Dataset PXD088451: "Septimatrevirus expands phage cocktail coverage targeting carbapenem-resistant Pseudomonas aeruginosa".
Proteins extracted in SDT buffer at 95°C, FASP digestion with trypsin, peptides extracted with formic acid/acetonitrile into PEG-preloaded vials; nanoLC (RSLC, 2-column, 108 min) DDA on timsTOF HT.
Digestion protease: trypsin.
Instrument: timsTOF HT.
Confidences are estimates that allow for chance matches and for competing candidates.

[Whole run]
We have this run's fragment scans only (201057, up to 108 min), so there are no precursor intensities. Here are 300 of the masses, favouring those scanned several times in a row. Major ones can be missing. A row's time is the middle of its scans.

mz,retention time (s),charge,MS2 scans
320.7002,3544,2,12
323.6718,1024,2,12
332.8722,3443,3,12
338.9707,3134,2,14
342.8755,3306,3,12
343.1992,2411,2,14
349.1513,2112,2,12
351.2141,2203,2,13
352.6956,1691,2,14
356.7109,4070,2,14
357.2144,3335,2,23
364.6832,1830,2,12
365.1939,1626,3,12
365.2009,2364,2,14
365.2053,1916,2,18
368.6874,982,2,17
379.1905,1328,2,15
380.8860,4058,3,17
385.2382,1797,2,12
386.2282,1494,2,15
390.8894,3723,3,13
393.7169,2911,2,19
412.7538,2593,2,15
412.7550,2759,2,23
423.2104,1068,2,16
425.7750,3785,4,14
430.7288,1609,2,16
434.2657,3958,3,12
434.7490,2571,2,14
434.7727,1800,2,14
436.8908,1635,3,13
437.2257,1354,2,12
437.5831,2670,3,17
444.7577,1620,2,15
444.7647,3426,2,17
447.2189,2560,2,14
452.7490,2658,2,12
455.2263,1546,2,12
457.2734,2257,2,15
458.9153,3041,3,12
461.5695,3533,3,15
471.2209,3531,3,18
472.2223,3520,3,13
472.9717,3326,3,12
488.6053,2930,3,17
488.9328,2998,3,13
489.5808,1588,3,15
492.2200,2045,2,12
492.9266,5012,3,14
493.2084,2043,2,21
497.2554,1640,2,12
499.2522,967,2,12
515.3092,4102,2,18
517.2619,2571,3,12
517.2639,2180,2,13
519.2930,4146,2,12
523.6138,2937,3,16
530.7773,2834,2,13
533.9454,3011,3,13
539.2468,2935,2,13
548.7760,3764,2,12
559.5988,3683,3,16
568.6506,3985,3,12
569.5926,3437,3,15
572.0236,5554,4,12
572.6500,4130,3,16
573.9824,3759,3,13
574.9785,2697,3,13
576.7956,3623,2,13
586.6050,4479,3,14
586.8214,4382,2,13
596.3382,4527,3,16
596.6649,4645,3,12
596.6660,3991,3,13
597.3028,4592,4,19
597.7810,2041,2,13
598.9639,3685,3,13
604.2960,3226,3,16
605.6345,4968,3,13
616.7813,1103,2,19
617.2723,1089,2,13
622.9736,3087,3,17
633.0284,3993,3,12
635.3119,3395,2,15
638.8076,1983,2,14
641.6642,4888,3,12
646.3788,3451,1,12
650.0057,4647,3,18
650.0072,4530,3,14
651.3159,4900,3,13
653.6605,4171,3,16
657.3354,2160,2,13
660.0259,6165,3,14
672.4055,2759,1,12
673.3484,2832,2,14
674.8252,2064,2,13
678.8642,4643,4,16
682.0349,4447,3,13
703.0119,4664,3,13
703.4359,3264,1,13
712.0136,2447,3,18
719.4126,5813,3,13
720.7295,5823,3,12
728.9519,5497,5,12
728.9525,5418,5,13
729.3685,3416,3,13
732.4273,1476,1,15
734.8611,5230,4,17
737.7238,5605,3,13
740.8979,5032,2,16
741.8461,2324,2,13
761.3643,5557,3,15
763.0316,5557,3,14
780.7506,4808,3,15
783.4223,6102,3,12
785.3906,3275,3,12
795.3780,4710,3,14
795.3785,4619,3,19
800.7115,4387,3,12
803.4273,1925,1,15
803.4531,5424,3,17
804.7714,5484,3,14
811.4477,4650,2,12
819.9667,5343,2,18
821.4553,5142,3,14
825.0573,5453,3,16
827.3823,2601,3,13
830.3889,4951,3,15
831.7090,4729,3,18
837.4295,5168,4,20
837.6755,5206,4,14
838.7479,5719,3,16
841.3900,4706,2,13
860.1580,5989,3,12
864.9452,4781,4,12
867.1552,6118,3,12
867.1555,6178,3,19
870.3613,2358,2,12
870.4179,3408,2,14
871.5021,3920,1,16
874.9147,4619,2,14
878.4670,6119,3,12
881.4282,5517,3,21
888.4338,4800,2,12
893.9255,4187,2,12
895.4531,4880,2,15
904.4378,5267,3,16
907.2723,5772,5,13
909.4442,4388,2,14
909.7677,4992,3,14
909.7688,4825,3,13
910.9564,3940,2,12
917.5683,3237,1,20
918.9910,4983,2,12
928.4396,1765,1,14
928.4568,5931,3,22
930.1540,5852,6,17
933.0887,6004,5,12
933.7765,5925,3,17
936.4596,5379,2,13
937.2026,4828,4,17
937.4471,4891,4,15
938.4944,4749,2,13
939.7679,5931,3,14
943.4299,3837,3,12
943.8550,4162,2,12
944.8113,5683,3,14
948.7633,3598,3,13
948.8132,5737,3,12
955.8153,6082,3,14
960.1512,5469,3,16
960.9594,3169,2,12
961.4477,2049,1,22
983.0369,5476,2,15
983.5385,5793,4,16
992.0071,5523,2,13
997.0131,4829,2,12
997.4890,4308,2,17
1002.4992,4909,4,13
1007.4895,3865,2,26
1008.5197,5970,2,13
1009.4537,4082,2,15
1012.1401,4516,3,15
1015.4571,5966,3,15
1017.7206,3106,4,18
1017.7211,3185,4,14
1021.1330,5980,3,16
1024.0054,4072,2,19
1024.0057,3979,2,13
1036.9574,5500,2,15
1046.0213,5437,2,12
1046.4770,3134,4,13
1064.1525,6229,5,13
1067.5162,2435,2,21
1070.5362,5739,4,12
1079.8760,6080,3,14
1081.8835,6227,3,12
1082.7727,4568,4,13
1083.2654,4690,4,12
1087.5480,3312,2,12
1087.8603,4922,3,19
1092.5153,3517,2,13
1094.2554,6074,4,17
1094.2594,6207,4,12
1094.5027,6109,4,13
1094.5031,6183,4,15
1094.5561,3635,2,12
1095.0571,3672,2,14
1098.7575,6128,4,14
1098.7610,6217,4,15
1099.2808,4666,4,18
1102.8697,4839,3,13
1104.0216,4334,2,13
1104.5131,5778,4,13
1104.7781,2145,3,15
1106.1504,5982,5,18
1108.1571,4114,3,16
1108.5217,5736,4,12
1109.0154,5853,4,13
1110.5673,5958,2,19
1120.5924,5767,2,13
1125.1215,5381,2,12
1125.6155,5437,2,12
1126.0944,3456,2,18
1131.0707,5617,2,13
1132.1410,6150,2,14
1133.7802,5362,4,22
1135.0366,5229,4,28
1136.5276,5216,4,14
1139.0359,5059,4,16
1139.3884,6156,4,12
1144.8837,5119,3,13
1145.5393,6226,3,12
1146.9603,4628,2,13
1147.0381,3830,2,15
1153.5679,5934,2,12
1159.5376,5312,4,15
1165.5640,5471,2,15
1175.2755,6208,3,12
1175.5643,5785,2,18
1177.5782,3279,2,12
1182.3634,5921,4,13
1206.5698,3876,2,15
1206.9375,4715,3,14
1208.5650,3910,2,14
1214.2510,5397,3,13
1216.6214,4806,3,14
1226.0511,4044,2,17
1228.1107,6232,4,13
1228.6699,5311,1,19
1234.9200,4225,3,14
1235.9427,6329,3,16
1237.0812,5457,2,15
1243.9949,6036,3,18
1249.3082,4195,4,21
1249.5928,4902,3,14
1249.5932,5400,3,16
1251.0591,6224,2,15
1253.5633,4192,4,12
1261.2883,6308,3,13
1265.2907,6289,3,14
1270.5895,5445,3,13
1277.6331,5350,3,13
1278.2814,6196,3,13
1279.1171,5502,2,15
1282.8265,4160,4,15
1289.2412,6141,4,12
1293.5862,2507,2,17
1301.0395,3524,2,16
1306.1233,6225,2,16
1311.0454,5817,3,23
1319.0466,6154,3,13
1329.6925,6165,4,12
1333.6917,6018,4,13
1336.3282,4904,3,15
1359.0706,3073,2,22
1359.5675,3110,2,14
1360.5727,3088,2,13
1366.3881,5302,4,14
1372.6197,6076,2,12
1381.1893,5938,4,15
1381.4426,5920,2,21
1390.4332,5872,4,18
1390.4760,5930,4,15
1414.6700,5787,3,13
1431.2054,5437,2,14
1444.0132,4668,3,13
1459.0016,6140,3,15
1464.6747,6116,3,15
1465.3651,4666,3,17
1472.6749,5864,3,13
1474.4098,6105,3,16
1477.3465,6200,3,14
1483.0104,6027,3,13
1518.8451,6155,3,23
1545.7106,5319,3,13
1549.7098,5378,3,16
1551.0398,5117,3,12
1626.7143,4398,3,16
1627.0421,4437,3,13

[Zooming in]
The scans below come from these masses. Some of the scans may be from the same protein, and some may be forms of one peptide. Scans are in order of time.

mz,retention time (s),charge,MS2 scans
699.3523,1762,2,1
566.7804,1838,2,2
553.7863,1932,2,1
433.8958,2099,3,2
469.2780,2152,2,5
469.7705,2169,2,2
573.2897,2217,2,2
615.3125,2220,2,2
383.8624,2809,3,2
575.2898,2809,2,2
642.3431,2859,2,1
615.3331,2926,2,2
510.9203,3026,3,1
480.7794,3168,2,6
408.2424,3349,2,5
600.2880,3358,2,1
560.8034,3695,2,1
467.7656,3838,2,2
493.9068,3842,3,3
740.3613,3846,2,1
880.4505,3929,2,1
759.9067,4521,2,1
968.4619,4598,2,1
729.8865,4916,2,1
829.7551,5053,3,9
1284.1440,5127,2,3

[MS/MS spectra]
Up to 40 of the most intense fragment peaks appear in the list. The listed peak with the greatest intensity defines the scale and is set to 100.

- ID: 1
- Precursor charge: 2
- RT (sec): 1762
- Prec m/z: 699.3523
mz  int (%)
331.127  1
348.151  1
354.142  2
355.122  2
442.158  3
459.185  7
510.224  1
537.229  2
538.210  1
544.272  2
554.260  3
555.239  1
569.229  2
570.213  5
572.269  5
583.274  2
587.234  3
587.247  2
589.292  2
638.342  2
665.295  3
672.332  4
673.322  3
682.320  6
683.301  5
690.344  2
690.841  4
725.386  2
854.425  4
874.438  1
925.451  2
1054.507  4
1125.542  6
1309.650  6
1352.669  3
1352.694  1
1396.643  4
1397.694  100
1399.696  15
Best match: not identified

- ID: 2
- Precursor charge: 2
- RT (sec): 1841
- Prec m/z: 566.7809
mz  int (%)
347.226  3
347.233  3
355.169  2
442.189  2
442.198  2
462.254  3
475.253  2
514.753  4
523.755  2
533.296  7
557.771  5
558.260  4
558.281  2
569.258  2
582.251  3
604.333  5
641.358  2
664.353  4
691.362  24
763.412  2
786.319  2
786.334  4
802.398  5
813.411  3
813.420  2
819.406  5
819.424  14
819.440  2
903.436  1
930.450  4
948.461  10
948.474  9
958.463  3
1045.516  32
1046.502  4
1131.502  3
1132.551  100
Best match: SPEQSAADLSK (0.99)
Fragment assignments:
| m/z | ion |
|---|---|
| 347.23 | y3 |
| 442.19 | b4 |
| 462.25 | y4 |
| 514.75 | y10-17^2 |
| 533.30 | y5 |
| 557.77 | parent-18^2 |
| 558.26 | parent-17^2 |
| 582.25 | b6-18 |
| 604.33 | y6 |
| 691.36 | y7 |
| 786.33 | b8 |
| 802.40 | y8-17 |
| 819.42 | y8 |
| 930.45 | y9-18 |
| 948.46 | y9 |
| 1045.52 | y10 |
| 1132.55 | parent |

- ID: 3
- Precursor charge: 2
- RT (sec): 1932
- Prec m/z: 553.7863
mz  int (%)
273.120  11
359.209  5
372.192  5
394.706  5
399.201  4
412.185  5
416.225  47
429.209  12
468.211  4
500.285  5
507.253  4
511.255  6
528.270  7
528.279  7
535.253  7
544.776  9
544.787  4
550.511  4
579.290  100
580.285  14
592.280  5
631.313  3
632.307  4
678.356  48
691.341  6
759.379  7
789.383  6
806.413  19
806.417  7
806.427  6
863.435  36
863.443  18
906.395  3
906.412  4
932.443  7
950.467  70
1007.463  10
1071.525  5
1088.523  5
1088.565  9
Best match: GVSGQVYGPSR (0.99)
Fragment assignments:
| m/z | ion |
|---|---|
| 273.12 | internal-SGQ |
| 359.21 | y3 |
| 394.71 | y7-18^2 |
| 399.20 | y4-17 |
| 412.19 | b5-17 |
| 416.23 | y4 |
| 429.21 | b5 |
| 500.29 | a6 |
| 511.26 | b6-17 |
| 528.28 | b6 |
| 544.78 | parent-18^2 |
| 579.29 | y5 |
| 678.36 | y6 |
| 691.34 | b7 |
| 789.38 | y7-17 |
| 806.42 | y7 |
| 863.44 | y8 |
| 932.44 | b10 |
| 950.47 | y9 |

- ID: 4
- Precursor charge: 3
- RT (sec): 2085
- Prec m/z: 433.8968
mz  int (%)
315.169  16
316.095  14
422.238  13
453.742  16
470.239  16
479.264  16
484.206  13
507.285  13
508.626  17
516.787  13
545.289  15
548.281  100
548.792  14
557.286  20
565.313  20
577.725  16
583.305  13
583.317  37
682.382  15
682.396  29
Best match: SVQM[Oxidation]GVVLHEGK (0.90)
Fragment assignments:
| m/z | ion |
|---|---|
| 315.17 | b3 |
| 470.24 | y4 |
| 548.28 | y10-18^2 |
| 557.29 | y10^2 |
| 565.31 | y5-18 |
| 583.32 | y5 |
| 682.38 | y6 |

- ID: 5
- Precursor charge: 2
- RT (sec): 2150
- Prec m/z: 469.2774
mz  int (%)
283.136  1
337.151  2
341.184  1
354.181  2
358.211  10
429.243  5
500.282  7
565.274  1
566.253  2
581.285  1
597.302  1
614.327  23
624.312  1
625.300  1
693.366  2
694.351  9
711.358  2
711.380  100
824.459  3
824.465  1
Best match: LLPNAAPNK (0.99)
Fragment assignments:
| m/z | ion |
|---|---|
| 341.18 | y3-17 |
| 358.21 | y3 |
| 429.24 | y4 |
| 500.28 | y5 |
| 565.27 | internal-PNAAPN |
| 597.30 | y6-17 |
| 614.33 | y6 |
| 694.35 | y7-17 |
| 711.38 | y7 |
| 824.47 | y8 |

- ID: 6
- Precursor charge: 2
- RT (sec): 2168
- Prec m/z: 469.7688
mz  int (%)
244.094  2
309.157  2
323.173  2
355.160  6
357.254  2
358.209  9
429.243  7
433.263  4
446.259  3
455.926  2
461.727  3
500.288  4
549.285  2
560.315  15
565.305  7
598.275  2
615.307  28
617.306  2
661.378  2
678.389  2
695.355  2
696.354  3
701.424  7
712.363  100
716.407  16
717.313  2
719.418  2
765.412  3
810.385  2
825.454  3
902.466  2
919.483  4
Against scan 5, this peptide measures about 0.98 Da heavier. The peaks in common include that scan's y3, y4 and y5. Moved by the same mass: that scan's y6 to 615.31, y7 to 712.36, y8 to 825.45.
Best match: LLPN[Deamidated]AAPNK (0.99)
Fragment assignments:
| m/z | ion |
|---|---|
| 355.16 | internal-PN[Deamidated]AA |
| 358.21 | y3 |
| 429.24 | y4 |
| 500.29 | y5 |
| 598.28 | y6-17 |
| 615.31 | y6 |
| 678.39 | b7 |
| 712.36 | y7 |
| 825.45 | y8 |

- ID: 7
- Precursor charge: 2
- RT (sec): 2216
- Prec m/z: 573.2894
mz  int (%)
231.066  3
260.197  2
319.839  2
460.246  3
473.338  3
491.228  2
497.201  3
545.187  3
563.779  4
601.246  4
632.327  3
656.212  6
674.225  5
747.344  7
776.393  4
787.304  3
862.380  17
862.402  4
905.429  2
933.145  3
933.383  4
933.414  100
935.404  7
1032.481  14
Best match: LVADDDQELK (0.99)
Fragment assignments:
| m/z | ion |
|---|---|
| 260.20 | y2 |
| 632.33 | y5 |
| 747.34 | y6 |
| 862.38 | y7 |
| 933.41 | y8 |
| 1032.48 | y9 |

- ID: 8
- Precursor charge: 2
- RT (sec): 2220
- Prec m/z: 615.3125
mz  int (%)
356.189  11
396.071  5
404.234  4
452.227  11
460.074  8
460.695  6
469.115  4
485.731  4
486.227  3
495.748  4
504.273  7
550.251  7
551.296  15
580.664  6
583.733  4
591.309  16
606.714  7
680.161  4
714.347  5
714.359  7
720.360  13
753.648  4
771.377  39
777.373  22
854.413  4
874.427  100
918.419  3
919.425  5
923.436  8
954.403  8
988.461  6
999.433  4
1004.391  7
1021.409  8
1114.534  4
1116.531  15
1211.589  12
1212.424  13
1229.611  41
Best match: IGANPGESTLDR (0.99)
Fragment assignments:
| m/z | ion |
|---|---|
| 356.19 | b4 |
| 485.73 | y9-18^2 |
| 486.23 | y9-17^2 |
| 504.27 | y4 |
| 550.25 | y11-17^2 |
| 591.31 | y5 |
| 720.36 | y6 |
| 777.37 | y7 |
| 874.43 | y8 |
| 923.44 | b10-17 |
| 988.46 | y9 |
| 1116.53 | y11 |
| 1229.61 | parent |

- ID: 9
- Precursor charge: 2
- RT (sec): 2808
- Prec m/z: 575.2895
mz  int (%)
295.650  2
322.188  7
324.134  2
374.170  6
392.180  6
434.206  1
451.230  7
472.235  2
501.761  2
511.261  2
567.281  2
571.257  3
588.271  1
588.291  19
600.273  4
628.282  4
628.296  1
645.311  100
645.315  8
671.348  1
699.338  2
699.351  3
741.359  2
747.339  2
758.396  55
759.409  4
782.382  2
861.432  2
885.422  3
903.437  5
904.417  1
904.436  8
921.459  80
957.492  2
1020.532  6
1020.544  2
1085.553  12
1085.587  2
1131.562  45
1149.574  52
Best match: EVYLGHEFR (0.99)
Fragment assignments:
| m/z | ion |
|---|---|
| 322.19 | y2 |
| 374.17 | b3-18 |
| 392.18 | b3 |
| 434.21 | y3-17 |
| 451.23 | y3 |
| 501.76 | y8-18^2 |
| 588.29 | y4 |
| 628.28 | y5-17 |
| 645.31 | y5 |
| 671.35 | a6 |
| 699.35 | b6 |
| 758.40 | y6 |
| 904.44 | y7-17 |
| 921.46 | y7 |
| 1020.53 | y8 |
| 1149.57 | parent |

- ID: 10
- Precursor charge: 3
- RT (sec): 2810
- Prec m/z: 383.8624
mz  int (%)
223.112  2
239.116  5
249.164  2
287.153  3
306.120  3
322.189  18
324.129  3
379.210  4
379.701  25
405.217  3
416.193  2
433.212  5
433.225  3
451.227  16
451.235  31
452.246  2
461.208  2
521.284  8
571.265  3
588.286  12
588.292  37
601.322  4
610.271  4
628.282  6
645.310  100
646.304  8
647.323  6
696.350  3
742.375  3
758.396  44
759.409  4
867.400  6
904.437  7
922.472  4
The same neutral mass as scan 9, at another charge and at about the same time. Shared peaks include that scan's y2, y3, y4, y5 and y6.
Best match: EVYLGHEFR (0.99)
Fragment assignments:
| m/z | ion |
|---|---|
| 306.12 | internal-GHE-18 |
| 322.19 | y2 |
| 324.13 | internal-GHE |
| 379.70 | y6^2 |
| 433.23 | y3-18 |
| 451.23 | y3 |
| 571.27 | y4-17 |
| 588.29 | y4 |
| 628.28 | y5-17 |
| 645.31 | y5 |
| 758.40 | y6 |
| 904.44 | y7-17 |

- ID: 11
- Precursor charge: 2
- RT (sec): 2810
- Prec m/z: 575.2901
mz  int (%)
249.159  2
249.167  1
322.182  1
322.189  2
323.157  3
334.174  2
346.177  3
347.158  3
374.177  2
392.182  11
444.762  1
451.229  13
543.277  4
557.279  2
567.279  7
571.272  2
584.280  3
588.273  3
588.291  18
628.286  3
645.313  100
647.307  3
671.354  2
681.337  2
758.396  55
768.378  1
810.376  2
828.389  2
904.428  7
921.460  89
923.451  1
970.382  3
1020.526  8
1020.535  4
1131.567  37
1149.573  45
The same neutral mass as scan 10, in a different charge state and at about the same time. Recurring here: that scan's y2, y3, y4, y5 and y6.
Best match: EVYLGHEFR (0.99)
Fragment assignments:
| m/z | ion |
|---|---|
| 322.19 | y2 |
| 323.16 | y5^2 |
| 392.18 | b3 |
| 451.23 | y3 |
| 588.29 | y4 |
| 628.29 | y5-17 |
| 645.31 | y5 |
| 681.34 | b6-18 |
| 758.40 | y6 |
| 810.38 | b7-18 |
| 828.39 | b7 |
| 904.43 | y7-17 |
| 921.46 | y7 |
| 1020.53 | y8 |
| 1149.57 | parent |

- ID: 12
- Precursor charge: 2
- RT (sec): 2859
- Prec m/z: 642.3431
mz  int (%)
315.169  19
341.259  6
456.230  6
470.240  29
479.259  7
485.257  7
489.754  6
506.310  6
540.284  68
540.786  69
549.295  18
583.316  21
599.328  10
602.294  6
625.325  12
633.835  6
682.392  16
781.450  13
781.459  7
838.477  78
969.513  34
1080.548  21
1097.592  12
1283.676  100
Against scan 4, this peptide measures about 16.00 Da lighter. Recurring here: scan 4's b3, y4, y5 and y6. Moved by the same mass, divided by the ion's charge: scan 4's y10^2 to 549.30.
Best match: SVQMGVVLHEGK (0.99)
Fragment assignments:
| m/z | ion |
|---|---|
| 315.17 | b3 |
| 470.24 | y4 |
| 479.26 | internal-VLHE |
| 485.26 | y9^2 |
| 540.28 | y10-18^2 |
| 540.79 | b10^2 |
| 549.30 | y10^2 |
| 583.32 | y5 |
| 602.29 | b6 |
| 633.84 | parent-17^2 |
| 682.39 | y6 |
| 781.46 | y7 |
| 838.48 | y8 |
| 969.51 | y9 |
| 1080.55 | b10 |
| 1097.59 | y10 |
| 1283.68 | parent |

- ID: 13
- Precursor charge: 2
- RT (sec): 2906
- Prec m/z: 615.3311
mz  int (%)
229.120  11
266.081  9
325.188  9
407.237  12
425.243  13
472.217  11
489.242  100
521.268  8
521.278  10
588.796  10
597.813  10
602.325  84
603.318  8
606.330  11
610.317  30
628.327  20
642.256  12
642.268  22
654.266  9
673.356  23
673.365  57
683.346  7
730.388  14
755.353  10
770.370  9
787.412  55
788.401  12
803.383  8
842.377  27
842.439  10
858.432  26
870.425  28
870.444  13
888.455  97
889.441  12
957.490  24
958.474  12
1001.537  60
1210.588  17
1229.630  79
Best match: EVLTNALGQER (0.99)
Fragment assignments:
| m/z | ion |
|---|---|
| 229.12 | b2 |
| 425.24 | b4-18 |
| 472.22 | y4-17 |
| 489.24 | y4 |
| 602.33 | y5 |
| 606.33 | parent-18^2 |
| 610.32 | b6-18 |
| 628.33 | b6 |
| 673.37 | y6 |
| 770.37 | y7-17 |
| 787.41 | y7 |
| 870.44 | y8-18 |
| 888.46 | y8 |
| 1001.54 | y9 |

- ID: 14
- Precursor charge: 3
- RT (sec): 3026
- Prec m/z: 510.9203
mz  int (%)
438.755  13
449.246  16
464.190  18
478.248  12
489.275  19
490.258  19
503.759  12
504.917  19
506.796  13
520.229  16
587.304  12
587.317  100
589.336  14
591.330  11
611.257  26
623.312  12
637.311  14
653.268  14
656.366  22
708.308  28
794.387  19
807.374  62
Best match: [Gln->pyro-Glu]-QAGSHFPVHPDSLR (0.85)
Fragment assignments:
| m/z | ion |
|---|---|
| 464.19 | b5 |
| 490.26 | y4 |
| 504.92 | parent-18^3 |
| 587.32 | y5 |
| 611.26 | b6 |
| 708.31 | b7 |
| 807.37 | b8 |

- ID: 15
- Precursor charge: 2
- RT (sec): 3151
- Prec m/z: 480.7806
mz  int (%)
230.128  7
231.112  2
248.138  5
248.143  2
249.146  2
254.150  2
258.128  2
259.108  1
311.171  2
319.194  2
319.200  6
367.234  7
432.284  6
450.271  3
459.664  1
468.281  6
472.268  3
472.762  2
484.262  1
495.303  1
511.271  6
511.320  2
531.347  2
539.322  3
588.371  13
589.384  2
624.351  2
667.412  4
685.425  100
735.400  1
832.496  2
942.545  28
Best match: QFPGVITAK (0.99)
Fragment assignments:
| m/z | ion |
|---|---|
| 248.14 | a2 |
| 254.15 | internal-PGV |
| 258.13 | b2-18 |
| 259.11 | b2-17 |
| 319.20 | y3 |
| 367.23 | internal-PGVI |
| 432.28 | y4 |
| 468.28 | internal-PGVIT |
| 472.27 | parent-17^2 |
| 511.27 | b5-18 |
| 531.35 | y5 |
| 539.32 | internal-PGVITA |
| 588.37 | y6 |
| 624.35 | b6-18 |
| 667.41 | y7-18 |
| 685.43 | y7 |
| 832.50 | y8 |

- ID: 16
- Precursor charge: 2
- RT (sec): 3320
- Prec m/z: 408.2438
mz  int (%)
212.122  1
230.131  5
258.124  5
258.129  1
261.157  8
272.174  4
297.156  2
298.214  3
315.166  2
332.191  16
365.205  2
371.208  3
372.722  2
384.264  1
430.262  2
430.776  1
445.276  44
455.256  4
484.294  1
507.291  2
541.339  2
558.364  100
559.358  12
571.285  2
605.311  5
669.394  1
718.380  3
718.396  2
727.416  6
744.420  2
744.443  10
Best match: AWLLANK (0.99)
Fragment assignments:
| m/z | ion |
|---|---|
| 230.13 | a2 |
| 258.12 | b2 |
| 261.16 | y2 |
| 298.21 | internal-LLA |
| 315.17 | y3-17 |
| 332.19 | y3 |
| 371.21 | b3 |
| 372.72 | y6^2 |
| 445.28 | y4 |
| 484.29 | b4 |
| 541.34 | y5-17 |
| 558.36 | y5 |
| 727.42 | y6-17 |
| 744.44 | y6 |

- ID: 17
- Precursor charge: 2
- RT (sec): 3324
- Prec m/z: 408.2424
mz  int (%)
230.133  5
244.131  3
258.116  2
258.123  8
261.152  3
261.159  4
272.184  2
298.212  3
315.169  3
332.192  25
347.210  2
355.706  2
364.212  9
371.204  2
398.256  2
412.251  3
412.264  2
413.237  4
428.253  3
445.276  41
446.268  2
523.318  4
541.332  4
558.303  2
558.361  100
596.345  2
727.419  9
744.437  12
The same precursor as scan 16 and at about the same time. Recurring here: that scan's b2, b3, y3, y4, y5 and y6.
Best match: AWLLANK (0.99)
Fragment assignments:
| m/z | ion |
|---|---|
| 244.13 | y2-17 |
| 258.12 | b2 |
| 298.21 | internal-LLA |
| 315.17 | y3-17 |
| 332.19 | y3 |
| 364.21 | y6-17^2 |
| 371.20 | b3 |
| 428.25 | y4-17 |
| 445.28 | y4 |
| 541.33 | y5-17 |
| 558.36 | y5 |
| 727.42 | y6-17 |
| 744.44 | y6 |

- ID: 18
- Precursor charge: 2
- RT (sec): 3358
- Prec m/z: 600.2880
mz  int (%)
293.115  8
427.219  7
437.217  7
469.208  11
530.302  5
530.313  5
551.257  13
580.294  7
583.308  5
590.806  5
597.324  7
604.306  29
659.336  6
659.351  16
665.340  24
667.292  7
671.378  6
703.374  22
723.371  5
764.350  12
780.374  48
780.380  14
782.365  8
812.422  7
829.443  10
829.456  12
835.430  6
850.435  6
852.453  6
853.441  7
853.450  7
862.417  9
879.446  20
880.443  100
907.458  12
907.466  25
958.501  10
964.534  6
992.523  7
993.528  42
Best match: YEGFVSLDNR (0.90)
Fragment assignments:
| m/z | ion |
|---|---|
| 293.12 | b2 |
| 604.31 | y5 |
| 703.37 | y6 |
| 907.47 | y8 |
Probable co-eluting peptide: EIEGLELNAGR, 2+, precursor 600.82. Ions: y5 530.30, y6 659.35, y8 829.46, y9 958.50

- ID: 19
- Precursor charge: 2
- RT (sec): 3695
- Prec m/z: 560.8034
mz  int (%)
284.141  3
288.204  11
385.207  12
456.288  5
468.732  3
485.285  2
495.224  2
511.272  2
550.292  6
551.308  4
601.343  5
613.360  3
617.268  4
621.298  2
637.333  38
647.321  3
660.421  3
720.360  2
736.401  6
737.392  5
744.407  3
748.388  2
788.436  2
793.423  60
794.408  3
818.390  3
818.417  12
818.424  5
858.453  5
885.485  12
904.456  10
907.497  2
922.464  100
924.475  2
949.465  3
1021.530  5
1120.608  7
Best match: VVEGVSFDIR (0.99)
Fragment assignments:
| m/z | ion |
|---|---|
| 288.20 | y2 |
| 385.21 | b4 |
| 511.27 | y9^2 |
| 550.29 | y4 |
| 637.33 | y5 |
| 736.40 | y6 |
| 793.42 | y7 |
| 904.46 | y8-18 |
| 922.46 | y8 |
| 1021.53 | y9 |
| 1120.61 | parent |

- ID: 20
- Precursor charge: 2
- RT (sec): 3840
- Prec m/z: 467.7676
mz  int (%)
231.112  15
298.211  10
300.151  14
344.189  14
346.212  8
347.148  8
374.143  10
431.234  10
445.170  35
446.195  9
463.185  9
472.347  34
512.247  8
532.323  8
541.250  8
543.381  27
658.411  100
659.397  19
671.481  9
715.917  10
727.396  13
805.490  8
Best match: EFDALLVK (0.90)
Fragment assignments:
| m/z | ion |
|---|---|
| 298.21 | internal-ALL |
| 445.17 | b4-18 |
| 463.19 | b4 |
| 472.35 | y4 |
| 543.38 | y5 |
| 658.41 | y6 |
| 805.49 | y7 |

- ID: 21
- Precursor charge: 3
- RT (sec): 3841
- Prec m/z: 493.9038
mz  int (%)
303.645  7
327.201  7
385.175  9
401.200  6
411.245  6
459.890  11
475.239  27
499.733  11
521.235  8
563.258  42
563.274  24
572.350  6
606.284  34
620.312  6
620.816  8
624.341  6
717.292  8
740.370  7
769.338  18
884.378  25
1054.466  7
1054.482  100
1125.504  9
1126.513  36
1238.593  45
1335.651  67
Best match: SGPLAGLDYMHYR (0.90)
Fragment assignments:
| m/z | ion |
|---|---|
| 303.65 | y4^2 |
| 385.18 | y5^2 |
| 475.24 | y3 |
| 563.26 | y9^2 |
| 606.28 | y4 |
| 769.34 | y5 |
| 884.38 | y6 |
| 1054.48 | y8 |
| 1125.50 | y9 |
| 1238.59 | y10 |
| 1335.65 | y11 |

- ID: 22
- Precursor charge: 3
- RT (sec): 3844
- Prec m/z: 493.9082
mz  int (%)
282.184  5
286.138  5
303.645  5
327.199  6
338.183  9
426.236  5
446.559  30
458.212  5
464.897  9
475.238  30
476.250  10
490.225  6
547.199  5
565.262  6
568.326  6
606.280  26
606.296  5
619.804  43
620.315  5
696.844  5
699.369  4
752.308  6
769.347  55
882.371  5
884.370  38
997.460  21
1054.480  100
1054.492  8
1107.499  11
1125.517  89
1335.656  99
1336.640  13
The same precursor as scan 21 and at about the same time. The peaks in common include that scan's y3, y4, y4^2, y5, y6, y8, y9 and y11.
Best match: SGPLAGLDYMHYR (0.99)
Fragment assignments:
| m/z | ion |
|---|---|
| 282.18 | internal-PLA |
| 286.14 | internal-GLD |
| 303.65 | y4^2 |
| 338.18 | y2 |
| 426.24 | b5 |
| 458.21 | y3-17 |
| 464.90 | y12^3 |
| 475.24 | y3 |
| 490.23 | y7-18^2 |
| 547.20 | internal-DYMH |
| 606.28 | y4 |
| 619.80 | y10^2 |
| 696.84 | y12^2 |
| 769.35 | y5 |
| 884.37 | y6 |
| 997.46 | y7 |
| 1054.48 | y8 |
| 1107.50 | y9-18 |
| 1125.52 | y9 |
| 1335.66 | y11 |

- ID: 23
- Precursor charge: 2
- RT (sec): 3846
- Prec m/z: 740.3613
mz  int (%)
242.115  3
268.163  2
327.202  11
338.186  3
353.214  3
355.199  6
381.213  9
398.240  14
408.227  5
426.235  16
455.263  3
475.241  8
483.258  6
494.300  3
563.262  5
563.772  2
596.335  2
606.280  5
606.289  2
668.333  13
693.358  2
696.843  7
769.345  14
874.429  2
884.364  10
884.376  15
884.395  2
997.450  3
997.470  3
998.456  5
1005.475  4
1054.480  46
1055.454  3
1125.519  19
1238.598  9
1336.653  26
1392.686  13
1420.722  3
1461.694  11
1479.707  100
Same neutral mass as scan 22, at another charge and at about the same time. Shared peaks include scan 22's y3, y4, y5, y6, y7, y8, y9 and y12^2.
Best match: SGPLAGLDYMHYR (0.99)
Fragment assignments:
| m/z | ion |
|---|---|
| 242.12 | b3 |
| 327.20 | a4 |
| 338.19 | y2 |
| 355.20 | b4 |
| 398.24 | a5 |
| 408.23 | b5-18 |
| 426.24 | b5 |
| 455.26 | a6 |
| 475.24 | y3 |
| 483.26 | b6 |
| 563.26 | y9^2 |
| 596.34 | b7 |
| 606.28 | y4 |
| 668.33 | y11^2 |
| 693.36 | b8-18 |
| 696.84 | y12^2 |
| 769.35 | y5 |
| 874.43 | b9 |
| 884.38 | y6 |
| 997.45 | y7 |
| 1005.48 | b10 |
| 1054.48 | y8 |
| 1125.52 | y9 |
| 1238.60 | y10 |
| 1392.69 | y12 |
| 1479.71 | parent |

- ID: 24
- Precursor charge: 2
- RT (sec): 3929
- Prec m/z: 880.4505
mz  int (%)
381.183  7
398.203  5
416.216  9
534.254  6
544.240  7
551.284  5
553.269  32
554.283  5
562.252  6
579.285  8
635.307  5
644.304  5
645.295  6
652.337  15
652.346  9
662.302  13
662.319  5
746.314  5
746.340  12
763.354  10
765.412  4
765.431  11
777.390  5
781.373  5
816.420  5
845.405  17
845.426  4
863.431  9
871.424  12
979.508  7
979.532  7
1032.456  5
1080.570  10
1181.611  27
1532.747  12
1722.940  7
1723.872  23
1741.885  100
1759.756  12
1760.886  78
Best match: QVSTYTTVDLVSQYR (0.99)
Fragment assignments:
| m/z | ion |
|---|---|
| 398.20 | b4-18 |
| 416.22 | b4 |
| 551.28 | a5 |
| 553.27 | y4 |
| 562.25 | b5-17 |
| 579.29 | b5 |
| 635.31 | y5-17 |
| 652.34 | y5 |
| 662.32 | b6-18 |
| 763.35 | b7-18 |
| 765.43 | y6 |
| 781.37 | b7 |
| 816.42 | y14^2 |
| 863.43 | b8-17 |
| 871.42 | parent-18^2 |
| 979.53 | y8 |
| 1080.57 | y9 |
| 1181.61 | y10 |
| 1532.75 | y13 |

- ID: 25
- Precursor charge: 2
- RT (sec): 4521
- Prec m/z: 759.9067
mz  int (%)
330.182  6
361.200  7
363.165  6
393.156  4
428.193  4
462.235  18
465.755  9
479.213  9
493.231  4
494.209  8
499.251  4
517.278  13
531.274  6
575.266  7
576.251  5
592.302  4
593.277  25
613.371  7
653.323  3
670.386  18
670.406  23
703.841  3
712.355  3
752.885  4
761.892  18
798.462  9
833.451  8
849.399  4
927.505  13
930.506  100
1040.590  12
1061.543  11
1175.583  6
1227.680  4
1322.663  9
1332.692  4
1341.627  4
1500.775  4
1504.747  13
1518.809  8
Best match: VSYELEQPLVWR (0.98)
Fragment assignments:
| m/z | ion |
|---|---|
| 361.20 | y2 |
| 479.21 | b4 |
| 493.23 | internal-SYEL |
| 592.30 | b5 |
| 670.41 | y5 |
| 798.46 | y6 |
| 849.40 | b7 |
| 927.51 | y7 |
| 1040.59 | y8 |
| 1332.69 | y10 |

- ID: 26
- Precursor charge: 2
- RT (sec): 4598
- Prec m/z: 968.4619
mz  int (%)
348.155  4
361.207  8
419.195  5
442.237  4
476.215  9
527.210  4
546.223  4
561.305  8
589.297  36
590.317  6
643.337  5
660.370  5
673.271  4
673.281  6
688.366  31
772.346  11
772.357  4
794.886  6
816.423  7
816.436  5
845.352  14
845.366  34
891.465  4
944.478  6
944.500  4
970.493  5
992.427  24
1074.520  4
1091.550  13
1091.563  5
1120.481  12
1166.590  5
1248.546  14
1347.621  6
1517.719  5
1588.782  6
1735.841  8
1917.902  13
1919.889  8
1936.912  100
Best match: AEFAGLVQQFPDDDDLR (0.99)
Fragment assignments:
| m/z | ion |
|---|---|
| 348.16 | b3 |
| 419.20 | b4 |
| 476.22 | b5 |
| 561.31 | a6 |
| 589.30 | b6 |
| 660.37 | a7 |
| 688.37 | b7 |
| 794.89 | y14^2 |
| 816.42 | b8 |
| 845.37 | y7 |
| 944.48 | b9 |
| 992.43 | y8 |
| 1074.52 | b10-17 |
| 1091.55 | b10 |
| 1120.48 | y9 |
| 1248.55 | y10 |
| 1347.62 | y11 |
| 1517.72 | y13 |
| 1588.78 | y14 |
| 1735.84 | y15 |

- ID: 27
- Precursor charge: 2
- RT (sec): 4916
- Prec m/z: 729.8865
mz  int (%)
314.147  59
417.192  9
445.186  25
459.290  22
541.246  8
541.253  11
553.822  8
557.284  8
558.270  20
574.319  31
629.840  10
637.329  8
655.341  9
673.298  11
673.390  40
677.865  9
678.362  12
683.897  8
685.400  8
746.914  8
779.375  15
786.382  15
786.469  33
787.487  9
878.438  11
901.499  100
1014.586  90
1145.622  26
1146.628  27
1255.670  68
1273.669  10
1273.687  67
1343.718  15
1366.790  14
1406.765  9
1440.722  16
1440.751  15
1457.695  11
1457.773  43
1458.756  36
Best match: NAQMLDLVDQALK (0.99)
Fragment assignments:
| m/z | ion |
|---|---|
| 314.15 | b3 |
| 417.19 | a4 |
| 445.19 | b4 |
| 459.29 | y4 |
| 541.25 | b5-17 |
| 558.27 | b5 |
| 574.32 | y5 |
| 673.30 | b6 |
| 673.39 | y6 |
| 786.38 | b7 |
| 786.47 | y7 |
| 901.50 | y8 |
| 1014.59 | y9 |
| 1145.62 | y10 |
| 1146.63 | y10 isotope |
| 1255.67 | y11-18 |
| 1273.69 | y11 |
| 1458.76 | parent |

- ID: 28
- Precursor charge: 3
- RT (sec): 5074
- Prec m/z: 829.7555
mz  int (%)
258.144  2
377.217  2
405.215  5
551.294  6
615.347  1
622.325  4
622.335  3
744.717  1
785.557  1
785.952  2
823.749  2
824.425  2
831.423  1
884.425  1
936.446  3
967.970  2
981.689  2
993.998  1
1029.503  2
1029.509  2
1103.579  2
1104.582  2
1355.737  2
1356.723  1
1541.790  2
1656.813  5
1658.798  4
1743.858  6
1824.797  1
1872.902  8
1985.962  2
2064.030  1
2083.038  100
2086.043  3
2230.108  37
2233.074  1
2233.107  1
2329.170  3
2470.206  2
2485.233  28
Best match: GTVFPLESDGEPVHDFASLGLTAK (0.90)
Fragment assignments:
| m/z | ion |
|---|---|
| 258.14 | b3 |
| 377.22 | a4 |
| 405.22 | b4 |
| 615.35 | b6 |
| 823.75 | parent-18^3 |
| 831.42 | b8 |
| 1355.74 | y13 |
| 1541.79 | y15 |
| 1656.81 | y16 |
| 1743.86 | y17 |
| 1872.90 | y18 |
| 1985.96 | y19 |
| 2083.04 | y20 |
| 2230.11 | y21 |
| 2329.17 | y22 |

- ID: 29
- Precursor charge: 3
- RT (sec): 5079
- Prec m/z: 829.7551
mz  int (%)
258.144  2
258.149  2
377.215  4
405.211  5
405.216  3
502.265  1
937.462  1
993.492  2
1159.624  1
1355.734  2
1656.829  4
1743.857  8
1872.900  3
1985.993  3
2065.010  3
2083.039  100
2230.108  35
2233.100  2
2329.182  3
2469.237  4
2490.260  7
Same precursor as scan 28 and at about the same time. The peaks in common include that scan's y13, y16, y17, y18, y19, y20, y21 and y22.
Best match: GTVFPLESDGEPVHDFASLGLTAK (0.90)
Fragment assignments:
| m/z | ion |
|---|---|
| 258.14 | b3 |
| 405.21 | b4 |
| 502.27 | b5 |
| 993.49 | y19^2 |
| 1159.62 | y11 |
| 1355.73 | y13 |
| 1656.83 | y16 |
| 1743.86 | y17 |
| 1872.90 | y18 |
| 1985.99 | y19 |
| 2065.01 | y20-18 |
| 2083.04 | y20 |
| 2230.11 | y21 |
| 2329.18 | y22 |

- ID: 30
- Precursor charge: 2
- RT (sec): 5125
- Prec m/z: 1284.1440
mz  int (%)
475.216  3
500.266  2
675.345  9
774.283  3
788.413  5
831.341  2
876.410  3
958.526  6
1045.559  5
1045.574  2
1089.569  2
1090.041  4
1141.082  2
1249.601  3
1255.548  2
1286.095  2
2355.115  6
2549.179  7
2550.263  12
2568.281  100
Best match: IVTADFDNQGGGLYASGLLSLDGQR (0.90)
Fragment assignments:
| m/z | ion |
|---|---|
| 500.27 | b5 |
| 675.35 | y6 |
| 788.41 | y7 |
| 876.41 | b8 |
| 958.53 | y9 |
| 1045.56 | y10 |
| 2355.12 | y23 |

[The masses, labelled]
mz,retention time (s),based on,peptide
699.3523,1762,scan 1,unassigned
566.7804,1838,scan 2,SPEQSAADLSK
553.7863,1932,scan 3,GVSGQVYGPSR
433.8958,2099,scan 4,SVQM[Oxidation]GVVLHEGK
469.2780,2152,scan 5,LLPNAAPNK
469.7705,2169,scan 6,LLPN[Deamidated]AAPNK
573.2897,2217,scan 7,LVADDDQELK
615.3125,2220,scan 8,IGANPGESTLDR
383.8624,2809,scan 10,EVYLGHEFR
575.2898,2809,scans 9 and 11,EVYLGHEFR
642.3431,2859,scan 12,SVQMGVVLHEGK
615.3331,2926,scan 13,EVLTNALGQER
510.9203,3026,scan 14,[Gln->pyro-Glu]-QAGSHFPVHPDSLR
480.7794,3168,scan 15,QFPGVITAK
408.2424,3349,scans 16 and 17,AWLLANK
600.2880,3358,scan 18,YEGFVSLDNR
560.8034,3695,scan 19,VVEGVSFDIR
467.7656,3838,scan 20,EFDALLVK
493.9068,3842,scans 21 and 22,SGPLAGLDYMHYR
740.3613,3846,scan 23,SGPLAGLDYMHYR
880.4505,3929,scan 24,QVSTYTTVDLVSQYR
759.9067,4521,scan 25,VSYELEQPLVWR
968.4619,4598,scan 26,AEFAGLVQQFPDDDDLR
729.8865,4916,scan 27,NAQMLDLVDQALK
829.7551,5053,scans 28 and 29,GTVFPLESDGEPVHDFASLGLTAK
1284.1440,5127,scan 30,IVTADFDNQGGGLYASGLLSLDGQR